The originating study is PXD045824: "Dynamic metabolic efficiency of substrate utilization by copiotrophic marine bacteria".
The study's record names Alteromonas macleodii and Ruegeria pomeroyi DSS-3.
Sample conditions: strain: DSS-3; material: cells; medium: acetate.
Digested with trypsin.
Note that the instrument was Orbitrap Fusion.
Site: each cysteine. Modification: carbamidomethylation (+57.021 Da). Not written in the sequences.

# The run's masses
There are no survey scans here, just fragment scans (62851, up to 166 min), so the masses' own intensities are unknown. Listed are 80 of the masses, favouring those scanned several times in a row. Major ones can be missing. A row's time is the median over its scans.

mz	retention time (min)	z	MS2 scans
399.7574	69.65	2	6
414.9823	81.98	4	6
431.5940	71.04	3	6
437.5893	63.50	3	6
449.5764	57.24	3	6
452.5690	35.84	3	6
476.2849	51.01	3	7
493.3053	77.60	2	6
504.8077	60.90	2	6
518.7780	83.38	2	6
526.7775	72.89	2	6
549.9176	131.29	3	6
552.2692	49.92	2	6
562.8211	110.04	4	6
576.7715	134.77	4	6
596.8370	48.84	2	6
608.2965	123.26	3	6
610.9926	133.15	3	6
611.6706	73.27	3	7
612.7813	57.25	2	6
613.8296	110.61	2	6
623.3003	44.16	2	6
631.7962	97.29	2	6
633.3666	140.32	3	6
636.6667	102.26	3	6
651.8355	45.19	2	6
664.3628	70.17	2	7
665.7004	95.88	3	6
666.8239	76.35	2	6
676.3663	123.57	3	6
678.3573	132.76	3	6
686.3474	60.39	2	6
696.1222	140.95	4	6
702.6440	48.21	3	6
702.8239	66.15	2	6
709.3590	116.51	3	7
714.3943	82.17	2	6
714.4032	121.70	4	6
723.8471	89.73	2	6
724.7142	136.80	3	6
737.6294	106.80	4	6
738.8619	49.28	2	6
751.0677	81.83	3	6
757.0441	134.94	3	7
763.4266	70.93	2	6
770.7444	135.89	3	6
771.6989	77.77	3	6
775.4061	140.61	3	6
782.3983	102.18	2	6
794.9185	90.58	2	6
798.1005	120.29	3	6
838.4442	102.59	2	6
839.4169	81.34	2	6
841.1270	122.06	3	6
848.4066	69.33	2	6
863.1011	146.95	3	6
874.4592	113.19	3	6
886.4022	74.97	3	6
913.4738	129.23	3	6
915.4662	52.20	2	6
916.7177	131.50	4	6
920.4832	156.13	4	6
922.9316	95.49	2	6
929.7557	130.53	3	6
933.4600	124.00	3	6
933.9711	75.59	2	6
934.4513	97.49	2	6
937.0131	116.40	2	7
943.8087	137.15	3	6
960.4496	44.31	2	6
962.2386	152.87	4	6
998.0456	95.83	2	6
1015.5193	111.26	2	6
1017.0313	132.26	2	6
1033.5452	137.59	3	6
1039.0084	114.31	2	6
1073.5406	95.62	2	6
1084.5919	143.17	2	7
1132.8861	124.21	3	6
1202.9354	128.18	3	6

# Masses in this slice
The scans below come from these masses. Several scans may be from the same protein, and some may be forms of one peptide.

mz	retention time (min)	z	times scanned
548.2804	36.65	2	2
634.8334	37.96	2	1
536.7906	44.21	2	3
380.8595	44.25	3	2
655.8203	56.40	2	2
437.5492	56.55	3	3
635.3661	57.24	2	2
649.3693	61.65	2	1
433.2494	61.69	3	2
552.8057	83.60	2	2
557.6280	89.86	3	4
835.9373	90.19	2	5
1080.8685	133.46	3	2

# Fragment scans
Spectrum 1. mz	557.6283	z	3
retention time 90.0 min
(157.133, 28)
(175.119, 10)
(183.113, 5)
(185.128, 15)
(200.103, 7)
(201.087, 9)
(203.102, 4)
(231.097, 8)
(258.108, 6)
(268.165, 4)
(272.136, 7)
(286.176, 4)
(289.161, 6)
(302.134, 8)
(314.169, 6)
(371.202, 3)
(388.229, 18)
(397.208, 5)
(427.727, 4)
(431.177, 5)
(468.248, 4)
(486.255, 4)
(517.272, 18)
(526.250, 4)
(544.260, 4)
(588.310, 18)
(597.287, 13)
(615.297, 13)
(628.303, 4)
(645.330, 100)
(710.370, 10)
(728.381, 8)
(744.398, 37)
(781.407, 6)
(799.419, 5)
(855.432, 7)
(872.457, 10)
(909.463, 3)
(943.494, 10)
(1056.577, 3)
Fragment assignments:
y1 +R: 175.119
y2 +N: 289.161
y3 +V: 388.229
y4 +E: 517.272
y5 +A: 588.310
y6 +G: 645.330
y7 +V: 744.398
y8 +Q: 872.457
y9 +A: 943.494
y10 +L: 1056.577
b2 +AL: 185.128
b3 +T: 286.176
b5 +EA: 486.255
b6 +E: 615.297
b7 +L: 728.381
b8 +A: 799.419
y2-NH3: 272.136
y3-NH3: 371.202
y6-NH3: 628.303
y8-NH3: 855.432
y8-H2O²⁺: 427.727
b3-H2O: 268.165
b4-H2O: 397.208
b5-H2O: 468.248
b6-H2O: 597.287
b7-H2O: 710.370
b8-H2O: 781.407
b9-H2O: 909.463
a2: 157.133
internal AQ: 200.103
internal EA: 201.087
internal TE-CO: 203.102
internal TE: 231.097
internal GAE: 258.108
internal TEA: 302.134
internal AEL: 314.169
internal TEAE: 431.177
Match: ALTEAELAQVGAEVNR (confidence 99%)

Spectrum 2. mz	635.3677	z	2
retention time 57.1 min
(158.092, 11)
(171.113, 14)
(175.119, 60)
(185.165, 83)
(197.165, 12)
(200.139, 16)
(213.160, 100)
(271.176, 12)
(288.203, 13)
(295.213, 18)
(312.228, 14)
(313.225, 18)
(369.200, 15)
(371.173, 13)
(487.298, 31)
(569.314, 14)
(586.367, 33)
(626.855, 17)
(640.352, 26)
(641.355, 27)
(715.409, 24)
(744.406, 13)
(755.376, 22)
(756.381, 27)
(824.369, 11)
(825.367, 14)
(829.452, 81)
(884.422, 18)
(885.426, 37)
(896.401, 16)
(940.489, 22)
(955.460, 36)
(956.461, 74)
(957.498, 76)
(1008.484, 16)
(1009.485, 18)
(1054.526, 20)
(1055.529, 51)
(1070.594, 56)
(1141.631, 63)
Fragment assignments:
y1 +R: 175.119
y2 +L: 288.203
y4 +AQ: 487.298
y5 +V: 586.367
y6 +E: 715.409
y7 +N: 829.452
y9 +LQ: 1070.594
y10 +A: 1141.631
b2 +KA: 200.139
b3 +L: 313.225
y1-NH3: 158.092
y2-NH3: 271.176
y8-NH3: 940.489
b3-H2O: 295.213
precursor-NH3²⁺: 626.855
internal VA: 171.113
Match: KALQNEVAQLR (confidence 99%)
Probable second peptide in the scan: VLVAEDASLGHR, charge 2, m/z 633.84; its peaks: b2 213.160, b3 312.228, y3 369.200, y5 569.314, y6 640.352, y7 755.376, y8 884.422, y9 955.460, y10 1054.526

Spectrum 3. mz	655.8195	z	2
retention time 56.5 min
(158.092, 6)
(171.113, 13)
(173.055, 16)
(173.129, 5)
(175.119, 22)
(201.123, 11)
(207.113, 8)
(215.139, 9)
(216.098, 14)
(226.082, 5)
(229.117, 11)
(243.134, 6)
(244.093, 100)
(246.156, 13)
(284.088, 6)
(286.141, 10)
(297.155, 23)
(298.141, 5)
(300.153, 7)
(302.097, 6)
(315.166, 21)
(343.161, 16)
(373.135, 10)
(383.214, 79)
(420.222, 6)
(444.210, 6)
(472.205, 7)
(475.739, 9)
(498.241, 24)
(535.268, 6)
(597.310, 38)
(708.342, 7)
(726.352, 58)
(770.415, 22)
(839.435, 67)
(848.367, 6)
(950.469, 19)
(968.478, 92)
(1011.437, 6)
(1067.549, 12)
Fragment assignments:
y1 +R: 175.119
y2 +A: 246.156
y3 +H: 383.214
y4 +D: 498.241
y5 +V: 597.310
y6 +E: 726.352
y7 +L: 839.435
y7²⁺: 420.222
y8 +E: 968.478
y9 +V: 1067.549
b2 +GD: 173.055
b3 +A: 244.093
b4 +V: 343.161
b5 +E: 472.205
y1-NH3: 158.092
y6-H2O: 708.342
y8-H2O: 950.469
y8-H2O²⁺: 475.739
b3-H2O: 226.082
a3: 216.098
a4: 315.166
a5: 444.210
internal AV: 171.113
internal VE-CO: 201.123
internal EL-CO: 215.139
internal VE: 229.117
internal EL: 243.134
internal DAV: 286.141
internal AVE: 300.153
Match: GDAVELEVDHAR (confidence 99%)

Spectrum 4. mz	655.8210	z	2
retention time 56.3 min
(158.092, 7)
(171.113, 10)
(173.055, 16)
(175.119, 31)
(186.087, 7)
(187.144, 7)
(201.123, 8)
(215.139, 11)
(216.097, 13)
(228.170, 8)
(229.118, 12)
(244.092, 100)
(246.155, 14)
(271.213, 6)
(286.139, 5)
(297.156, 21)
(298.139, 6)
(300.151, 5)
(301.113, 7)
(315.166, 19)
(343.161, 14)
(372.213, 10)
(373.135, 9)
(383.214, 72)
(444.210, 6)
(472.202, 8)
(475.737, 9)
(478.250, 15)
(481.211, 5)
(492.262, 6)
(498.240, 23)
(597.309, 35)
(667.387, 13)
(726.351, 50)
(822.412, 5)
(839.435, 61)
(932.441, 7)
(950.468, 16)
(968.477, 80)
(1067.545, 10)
Same precursor as scan 3 and at about the same time. The peaks in common include scan 3's y2, y3, y4, y5, y6, y7, y8 and y9.
Fragment assignments:
y1 +R: 175.119
y2 +A: 246.155
y3 +H: 383.214
y4 +D: 498.240
y5 +V: 597.309
y6 +E: 726.351
y7 +L: 839.435
y8 +E: 968.477
y9 +V: 1067.545
b2 +GD: 173.055
b3 +A: 244.092
b4 +V: 343.161
b5 +E: 472.202
y1-NH3: 158.092
y4-NH3: 481.211
y7-NH3: 822.412
y8-H2O: 950.468
y8-H2O²⁺: 475.737
a3: 216.097
a4: 315.166
a5: 444.210
internal AV: 171.113
internal VE-CO: 201.123
internal VE: 229.118
internal DAV: 286.139
Match: GDAVELEVDHAR (confidence 99%)

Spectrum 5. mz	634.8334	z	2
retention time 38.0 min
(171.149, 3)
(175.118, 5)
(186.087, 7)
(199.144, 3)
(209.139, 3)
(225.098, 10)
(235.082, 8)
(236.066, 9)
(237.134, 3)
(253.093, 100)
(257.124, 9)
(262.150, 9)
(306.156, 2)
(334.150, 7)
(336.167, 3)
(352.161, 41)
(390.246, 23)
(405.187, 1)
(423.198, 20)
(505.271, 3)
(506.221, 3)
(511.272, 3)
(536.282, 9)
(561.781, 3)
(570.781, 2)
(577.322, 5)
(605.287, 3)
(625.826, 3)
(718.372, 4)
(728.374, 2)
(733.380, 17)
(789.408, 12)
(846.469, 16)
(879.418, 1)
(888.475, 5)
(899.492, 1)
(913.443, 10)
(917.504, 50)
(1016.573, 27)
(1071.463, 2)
Fragment assignments:
y3 +SRK: 390.246
y4 +D: 505.271
y6 +VE: 733.380
y7 +L: 846.469
y8 +A: 917.504
y9 +V: 1016.573
y10²⁺ +H: 577.322
b2 +DH: 253.093
b3 +V: 352.161
b4 +A: 423.198
b5 +L: 536.282
b8 +VED: 879.418
b10²⁺ +SR: 561.781
y8-H2O: 899.492
b2-H2O: 235.082
b3-H2O: 334.150
b4-H2O: 405.187
a2: 225.098
precursor-H2O²⁺: 625.826
internal HV-CO: 209.139
internal HV: 237.134
Match: DHVALVEDSRK (confidence 99%)

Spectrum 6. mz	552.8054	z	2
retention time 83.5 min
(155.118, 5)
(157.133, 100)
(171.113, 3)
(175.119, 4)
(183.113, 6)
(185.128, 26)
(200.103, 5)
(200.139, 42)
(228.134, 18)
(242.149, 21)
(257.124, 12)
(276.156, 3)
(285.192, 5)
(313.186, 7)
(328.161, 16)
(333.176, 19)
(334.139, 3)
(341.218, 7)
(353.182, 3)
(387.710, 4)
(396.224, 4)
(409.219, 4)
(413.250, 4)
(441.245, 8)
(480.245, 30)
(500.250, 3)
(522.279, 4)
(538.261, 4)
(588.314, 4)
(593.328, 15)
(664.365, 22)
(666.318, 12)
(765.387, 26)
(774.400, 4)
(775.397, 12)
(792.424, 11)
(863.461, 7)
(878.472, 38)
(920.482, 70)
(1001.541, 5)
Fragment assignments:
y2 +EK: 276.156
y3 +G: 333.176
y4 +F: 480.245
y5 +L: 593.328
y6 +A: 664.365
y7 +Q: 792.424
y8 +A: 863.461
y9 +G: 920.482
b2 +AI: 185.128
b3 +G: 242.149
b4 +A: 313.186
b5 +Q: 441.245
y7-NH3: 775.397
y7-H2O²⁺: 387.710
a2: 157.133
a4: 285.192
a5: 413.250
internal IG: 171.113
internal AQ: 200.103
internal GAQ: 257.124
internal GAQA: 328.161
internal FGE: 334.139
Match: AIGAQALFGEK (confidence 99%)
Probable second peptide in the scan: NIIVQEFSR, charge 2, m/z 553.30; its peaks: y1 175.119, b2 228.134, b3 341.218, y3 409.219, y4 538.261, y5 666.318, y6 765.387, y7 878.472

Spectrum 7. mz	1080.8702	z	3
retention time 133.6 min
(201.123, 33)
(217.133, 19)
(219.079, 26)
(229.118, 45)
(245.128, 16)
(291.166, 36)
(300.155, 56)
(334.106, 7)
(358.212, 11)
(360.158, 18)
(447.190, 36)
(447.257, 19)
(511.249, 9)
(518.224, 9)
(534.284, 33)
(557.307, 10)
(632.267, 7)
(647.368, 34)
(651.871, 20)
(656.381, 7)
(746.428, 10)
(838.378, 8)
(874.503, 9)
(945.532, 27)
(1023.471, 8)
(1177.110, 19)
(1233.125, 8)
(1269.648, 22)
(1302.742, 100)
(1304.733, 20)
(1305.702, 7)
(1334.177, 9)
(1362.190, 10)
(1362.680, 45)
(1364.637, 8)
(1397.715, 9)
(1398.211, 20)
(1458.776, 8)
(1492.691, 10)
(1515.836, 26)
Fragment assignments:
y3 +SGK: 291.166
y5 +GV: 447.257
y6 +S: 534.284
y7 +L: 647.368
y8 +V: 746.428
y9 +Q: 874.503
y10 +A: 945.532
y13 +PFL: 1302.742
y13²⁺: 651.871
y16 +GGV: 1515.836
y25²⁺: 1177.110
y27²⁺ +GQ: 1269.648
y30²⁺ +GGA: 1362.190
y31²⁺ +A: 1397.715
b2 +DL: 229.118
b3 +A: 300.155
b4 +M(ox): 447.190
b5 +A: 518.224
b7 +GG: 632.267
b6-CH4SO: 511.249
a2: 201.123
internal PF-CO: 217.133
internal AM(ox): 219.079
internal PF: 245.128
internal PFL: 358.212
internal PFLAQ: 557.307
y31²⁺ iso1: 1398.211
Match: DLAM(ox)AGGAGQGGGAETHEVGGVPFLAQVLSGVSGK (confidence 90%)

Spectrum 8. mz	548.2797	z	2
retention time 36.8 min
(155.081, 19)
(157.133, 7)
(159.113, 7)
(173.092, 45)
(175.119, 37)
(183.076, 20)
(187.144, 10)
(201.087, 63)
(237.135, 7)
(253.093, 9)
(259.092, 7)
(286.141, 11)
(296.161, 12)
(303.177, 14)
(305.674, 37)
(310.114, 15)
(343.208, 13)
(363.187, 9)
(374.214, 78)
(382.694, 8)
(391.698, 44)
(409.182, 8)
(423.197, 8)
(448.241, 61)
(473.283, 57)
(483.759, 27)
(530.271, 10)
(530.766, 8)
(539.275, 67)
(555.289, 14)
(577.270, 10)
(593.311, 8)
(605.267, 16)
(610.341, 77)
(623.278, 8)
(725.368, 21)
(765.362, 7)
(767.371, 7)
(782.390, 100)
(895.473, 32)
Fragment assignments:
y1 +R: 175.119
y2 +Q: 303.177
y3 +A: 374.214
y4 +V: 473.283
y5 +H: 610.341
y5²⁺: 305.674
y6 +D: 725.368
y6²⁺: 363.187
y7 +G: 782.390
y7²⁺: 391.698
y8 +L: 895.473
y8²⁺: 448.241
y9²⁺ +A: 483.759
b2 +EA: 201.087
b6: 623.278
y5-NH3: 593.311
y7-NH3: 765.362
y7-H2O²⁺: 382.694
b2-H2O: 183.076
b3-H2O: 296.161
b6-H2O: 605.267
a2: 173.092
precursor-H2O²⁺: 539.275
internal HV: 237.135
internal DH: 253.093
internal LGD: 286.141
internal GDH: 310.114
internal GDHV: 409.182
internal LGDH: 423.197
Match: EALGDHVAQR (confidence 99%)

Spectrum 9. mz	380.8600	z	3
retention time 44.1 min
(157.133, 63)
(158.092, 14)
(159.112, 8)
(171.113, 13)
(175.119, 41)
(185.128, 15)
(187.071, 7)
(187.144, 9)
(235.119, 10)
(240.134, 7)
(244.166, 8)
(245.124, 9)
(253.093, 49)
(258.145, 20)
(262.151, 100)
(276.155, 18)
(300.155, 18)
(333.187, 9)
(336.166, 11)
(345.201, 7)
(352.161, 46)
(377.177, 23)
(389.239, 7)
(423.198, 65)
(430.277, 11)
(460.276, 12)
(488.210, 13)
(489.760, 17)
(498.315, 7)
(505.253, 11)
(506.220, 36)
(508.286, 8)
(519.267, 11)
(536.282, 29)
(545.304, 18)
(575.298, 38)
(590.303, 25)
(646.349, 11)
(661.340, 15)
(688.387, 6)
Against scan 5, the neutral mass is about 128.09 Da lighter. Recurring here: scan 5's b2, b3, b4 and b5. Moved by the same mass: that scan's y3 to 262.151 (y2 here), y4 to 377.177 (y3 here).
Fragment assignments:
y1 +R: 175.119
y2 +S: 262.151
y3 +D: 377.177
y4 +E: 506.220
b2 +DH: 253.093
b3 +V: 352.161
b4 +A: 423.198
b5 +L: 536.282
y1-NH3: 158.092
y2-NH3: 245.124
y4-H2O: 488.210
a5: 508.286
internal VA: 171.113
Match: DHVALVEDSR (confidence 99%)
Probable second peptide in the scan: ALDAIEK, charge 2, m/z 380.22; its peaks: b2 185.128, y2 276.155, b3 300.155, y3 389.239, y4 460.276, y6 688.387

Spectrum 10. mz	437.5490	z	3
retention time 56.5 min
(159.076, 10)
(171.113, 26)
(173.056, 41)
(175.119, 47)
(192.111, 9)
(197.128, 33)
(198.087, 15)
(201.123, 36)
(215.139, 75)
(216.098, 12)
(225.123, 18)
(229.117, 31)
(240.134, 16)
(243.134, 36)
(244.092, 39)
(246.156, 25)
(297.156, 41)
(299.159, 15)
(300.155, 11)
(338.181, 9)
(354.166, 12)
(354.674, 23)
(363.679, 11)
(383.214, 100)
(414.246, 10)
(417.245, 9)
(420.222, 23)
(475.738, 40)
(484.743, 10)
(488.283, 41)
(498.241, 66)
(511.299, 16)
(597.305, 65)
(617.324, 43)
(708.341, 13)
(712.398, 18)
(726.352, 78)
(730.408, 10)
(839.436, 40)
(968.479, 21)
The same neutral mass as scan 3, in a different charge state and at about the same time. Recurring here: that scan's y2, y3, y4, y5, y6, y7, y7²⁺ and y8.
Fragment assignments:
y1 +R: 175.119
y2 +A: 246.156
y3 +H: 383.214
y3²⁺: 192.111
y4 +D: 498.241
y5 +V: 597.305
y5²⁺: 299.159
y6 +E: 726.352
y6²⁺: 363.679
y7 +L: 839.436
y7²⁺: 420.222
y8 +E: 968.479
y8²⁺: 484.743
b2 +GD: 173.056
b3 +A: 244.092
y6-H2O: 708.341
y6-H2O²⁺: 354.674
y8-H2O²⁺: 475.738
a3: 216.098
internal AV: 171.113
internal VE-CO: 201.123
internal EL-CO: 215.139
internal EL-H2O: 225.123
internal VE: 229.117
internal EL: 243.134
internal AVE: 300.155
Match: GDAVELEVDHAR (confidence 99%)

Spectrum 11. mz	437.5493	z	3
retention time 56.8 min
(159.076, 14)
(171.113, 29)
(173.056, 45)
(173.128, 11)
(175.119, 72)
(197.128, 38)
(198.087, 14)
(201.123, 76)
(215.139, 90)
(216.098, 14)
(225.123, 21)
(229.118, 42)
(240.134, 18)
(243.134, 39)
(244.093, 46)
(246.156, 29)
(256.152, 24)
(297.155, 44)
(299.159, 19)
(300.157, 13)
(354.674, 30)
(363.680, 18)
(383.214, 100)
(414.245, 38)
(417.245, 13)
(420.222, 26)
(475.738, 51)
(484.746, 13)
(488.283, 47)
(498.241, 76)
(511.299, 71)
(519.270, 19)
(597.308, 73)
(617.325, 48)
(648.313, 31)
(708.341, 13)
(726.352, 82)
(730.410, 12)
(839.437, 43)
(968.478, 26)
The same precursor as scan 10 and at about the same time. The peaks in common include that scan's y5, y5²⁺, y6, y6²⁺, y7, y7²⁺, y8 and y8²⁺.
Fragment assignments:
y1 +R: 175.119
y2 +A: 246.156
y3 +H: 383.214
y4 +D: 498.241
y5 +V: 597.308
y5²⁺: 299.159
y6 +E: 726.352
y6²⁺: 363.680
y7 +L: 839.437
y7²⁺: 420.222
y8 +E: 968.478
y8²⁺: 484.746
b2 +GD: 173.056
b3 +A: 244.093
y6-H2O: 708.341
y6-H2O²⁺: 354.674
y8-H2O²⁺: 475.738
a3: 216.098
internal AV: 171.113
internal VE-CO: 201.123
internal EL-CO: 215.139
internal EL-H2O: 225.123
internal VE: 229.118
internal EL: 243.134
internal AVE: 300.157
Match: GDAVELEVDHAR (confidence 99%)

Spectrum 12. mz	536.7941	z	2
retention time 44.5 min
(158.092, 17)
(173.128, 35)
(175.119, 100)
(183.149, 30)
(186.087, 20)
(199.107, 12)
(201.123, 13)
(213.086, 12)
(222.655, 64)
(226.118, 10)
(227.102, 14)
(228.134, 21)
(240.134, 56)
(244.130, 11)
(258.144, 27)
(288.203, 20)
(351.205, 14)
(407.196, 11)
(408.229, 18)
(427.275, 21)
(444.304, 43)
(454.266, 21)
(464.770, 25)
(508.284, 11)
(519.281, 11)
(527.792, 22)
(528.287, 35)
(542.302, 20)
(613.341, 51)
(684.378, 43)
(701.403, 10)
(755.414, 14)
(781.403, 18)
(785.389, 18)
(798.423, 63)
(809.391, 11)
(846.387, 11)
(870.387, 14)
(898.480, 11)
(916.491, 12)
Fragment assignments:
y1 +R: 175.119
y2 +L: 288.203
y3 +R: 444.304
y6 +AAD: 701.403
y6²⁺: 351.205
y7²⁺ +N: 408.229
y8²⁺ +L: 464.770
y9²⁺ +S: 508.284
b3 +GSL: 258.144
b8: 785.389
b9 +L: 898.480
y1-NH3: 158.092
y3-NH3: 427.275
y4-NH3: 542.302
y5-NH3: 613.341
y6-NH3: 684.378
y7-NH3: 798.423
b3-H2O: 240.134
precursor-H2O²⁺: 527.792
precursor-NH3²⁺: 528.287
internal SL-CO: 173.128
internal NA: 186.087
internal SL: 201.123
internal LN: 228.134
Match: GSLNAADRLR (confidence 99%)

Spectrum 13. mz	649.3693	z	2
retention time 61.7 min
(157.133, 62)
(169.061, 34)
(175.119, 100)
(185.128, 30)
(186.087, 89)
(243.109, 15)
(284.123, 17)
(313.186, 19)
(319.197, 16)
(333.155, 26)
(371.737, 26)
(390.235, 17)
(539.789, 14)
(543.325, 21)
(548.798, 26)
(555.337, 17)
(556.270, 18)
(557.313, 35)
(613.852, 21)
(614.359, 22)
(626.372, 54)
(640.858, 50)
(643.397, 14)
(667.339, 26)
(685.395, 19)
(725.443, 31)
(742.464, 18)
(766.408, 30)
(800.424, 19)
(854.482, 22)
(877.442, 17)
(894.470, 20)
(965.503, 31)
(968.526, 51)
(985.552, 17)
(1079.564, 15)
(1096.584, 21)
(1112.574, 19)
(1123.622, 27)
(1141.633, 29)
Fragment assignments:
y1 +R: 175.119
y5: 643.397
y6 +V: 742.464
y6²⁺: 371.737
y8 +NE: 985.552
y9²⁺ +Q: 557.313
y10²⁺ +L: 613.852
b2 +AL: 185.128
b3 +Q: 313.186
b5 +NE: 556.270
b10: 1123.622
y4-NH3: 555.337
y5-NH3: 626.372
y6-NH3: 725.443
y7-NH3: 854.482
y8-NH3: 968.526
y9-NH3: 1096.584
y9-NH3²⁺: 548.798
a2: 157.133
precursor-NH3²⁺: 640.858
internal QN: 243.109
y10²⁺ iso1: 614.359
Match: ALQNEVAQLRR (confidence 99%)

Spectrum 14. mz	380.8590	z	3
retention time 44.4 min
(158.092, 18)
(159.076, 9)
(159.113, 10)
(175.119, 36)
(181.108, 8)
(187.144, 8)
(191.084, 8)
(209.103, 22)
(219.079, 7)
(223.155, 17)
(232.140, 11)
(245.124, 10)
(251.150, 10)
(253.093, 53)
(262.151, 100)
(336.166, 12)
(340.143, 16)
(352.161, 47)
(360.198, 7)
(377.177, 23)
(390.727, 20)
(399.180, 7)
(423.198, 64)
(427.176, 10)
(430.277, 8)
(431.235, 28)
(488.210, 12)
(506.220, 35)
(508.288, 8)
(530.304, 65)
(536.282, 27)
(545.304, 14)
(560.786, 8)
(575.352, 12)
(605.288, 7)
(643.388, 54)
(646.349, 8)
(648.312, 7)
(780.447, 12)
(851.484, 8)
The same precursor as scan 9 and at about the same time. Recurring here: scan 9's b2, b3, b4, b5, y1, y2, y3 and y4.
Fragment assignments:
y1 +R: 175.119
y2 +S: 262.151
y3 +D: 377.177
y4 +E: 506.220
y5 +V: 605.288
b2 +DH: 253.093
b3 +V: 352.161
b4 +A: 423.198
b5 +L: 536.282
y1-NH3: 158.092
y2-NH3: 245.124
y4-H2O: 488.210
a5: 508.288
Match: DHVALVEDSR (confidence 99%)
Probable second peptide in the scan: ASMAHIVAQGR, charge 3, m/z 380.87; its peaks: b2 159.076, y2 232.140, y3 360.198, y4 431.235, y5 530.304, y6 643.388, y7 780.447, y8 851.484

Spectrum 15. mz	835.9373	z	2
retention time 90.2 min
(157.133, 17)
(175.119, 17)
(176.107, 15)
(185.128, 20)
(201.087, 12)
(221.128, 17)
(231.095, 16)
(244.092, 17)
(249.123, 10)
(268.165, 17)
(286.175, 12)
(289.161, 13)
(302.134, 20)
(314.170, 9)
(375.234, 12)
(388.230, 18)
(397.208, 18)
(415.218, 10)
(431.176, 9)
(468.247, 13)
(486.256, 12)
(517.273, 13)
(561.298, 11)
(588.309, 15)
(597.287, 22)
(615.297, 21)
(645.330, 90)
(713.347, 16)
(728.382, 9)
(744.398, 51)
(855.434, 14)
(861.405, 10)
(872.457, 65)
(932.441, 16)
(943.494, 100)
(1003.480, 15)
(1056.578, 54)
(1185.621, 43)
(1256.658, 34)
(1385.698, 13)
The same neutral mass as scan 1, in a different charge state and at about the same time. Shared peaks include that scan's y3, y4, y5, y6, y7, y8, y9 and y10.
Fragment assignments:
y1 +R: 175.119
y2 +N: 289.161
y3 +V: 388.230
y4 +E: 517.273
y5 +A: 588.309
y6 +G: 645.330
y7 +V: 744.398
y8 +Q: 872.457
y9 +A: 943.494
y10 +L: 1056.578
y11 +E: 1185.621
y12 +A: 1256.658
y13 +E: 1385.698
b2 +AL: 185.128
b3 +T: 286.175
b4 +E: 415.218
b5 +A: 486.256
b6 +E: 615.297
b7 +L: 728.382
y8-NH3: 855.434
b3-H2O: 268.165
b4-H2O: 397.208
b5-H2O: 468.247
b6-H2O: 597.287
a2: 157.133
internal EA: 201.087
internal TE: 231.095
internal TEA: 302.134
internal AEL: 314.170
internal TEAE: 431.176
Match: ALTEAELAQVGAEVNR (confidence 99%)
Probable second peptide in the scan: FTDQFDAATFDDKAAANDADLSR, charge 3, m/z 835.71; its peaks: b2 249.123, y3 375.234, y5 561.298, y8 861.405, y9 932.441, y10 1003.480

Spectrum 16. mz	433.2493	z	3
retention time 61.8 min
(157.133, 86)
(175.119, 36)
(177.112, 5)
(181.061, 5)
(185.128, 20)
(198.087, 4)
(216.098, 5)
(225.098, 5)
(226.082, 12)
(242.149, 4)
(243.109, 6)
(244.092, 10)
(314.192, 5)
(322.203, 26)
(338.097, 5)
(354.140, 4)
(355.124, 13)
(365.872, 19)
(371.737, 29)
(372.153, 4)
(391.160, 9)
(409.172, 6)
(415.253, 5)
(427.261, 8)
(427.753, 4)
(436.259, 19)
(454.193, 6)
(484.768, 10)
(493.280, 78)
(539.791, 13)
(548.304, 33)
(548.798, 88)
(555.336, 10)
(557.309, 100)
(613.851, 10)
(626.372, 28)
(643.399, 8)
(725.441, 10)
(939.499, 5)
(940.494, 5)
Same neutral mass as scan 13, in a different charge state and at about the same time. Recurring here: that scan's b2, y1, y5, y6²⁺, y9²⁺ and y10²⁺.
Fragment assignments:
y1 +R: 175.119
y5: 643.399
y5²⁺: 322.203
y6²⁺ +V: 371.737
y7²⁺ +E: 436.259
y8²⁺ +N: 493.280
y9²⁺ +Q: 557.309
y10²⁺ +L: 613.851
b2 +AL: 185.128
y2-NH3: 314.192
y4-NH3: 555.336
y5-NH3: 626.372
y6-NH3: 725.441
y8-NH3²⁺: 484.768
y9-H2O²⁺: 548.304
y9-NH3²⁺: 548.798
a2: 157.133
internal NE-CO: 216.098
internal NE-H2O: 226.082
internal LQ: 242.149
internal QN: 243.109
internal NE: 244.092
internal QNE-H2O: 354.140
internal QNE: 372.153
Match: ALQNEVAQLRR (confidence 99%)

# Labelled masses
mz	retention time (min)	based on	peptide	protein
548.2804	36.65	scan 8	EALGDHVAQR	alaS
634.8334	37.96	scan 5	DHVALVEDSRK	alaS
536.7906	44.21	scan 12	GSLNAADRLR	alaS
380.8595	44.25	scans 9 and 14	DHVALVEDSR	alaS
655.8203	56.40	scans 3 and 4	GDAVELEVDHAR	alaS
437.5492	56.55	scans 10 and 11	GDAVELEVDHAR	alaS
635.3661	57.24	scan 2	KALQNEVAQLR	alaS
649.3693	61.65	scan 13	ALQNEVAQLRR	alaS
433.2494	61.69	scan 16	ALQNEVAQLRR	alaS
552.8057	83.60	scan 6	AIGAQALFGEK	alaS
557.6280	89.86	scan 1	ALTEAELAQVGAEVNR	alaS
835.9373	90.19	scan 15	ALTEAELAQVGAEVNR	alaS
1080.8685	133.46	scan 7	DLAM(ox)AGGAGQGGGAETHEVGGVPFLAQVLSGVSGK	alaS

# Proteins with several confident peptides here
- Scans 1, 2, 3, 4, 5, 6, 7, 8, 9, 10, 11, 12, 13, 14, 15 and 16: 10 peptides of Alanine--tRNA ligase (alaS, Q5LRU1). These scans cover residues 517-527, 548-559, 579-598, 606-621, 641-651 and 754-800 of its 890 residues.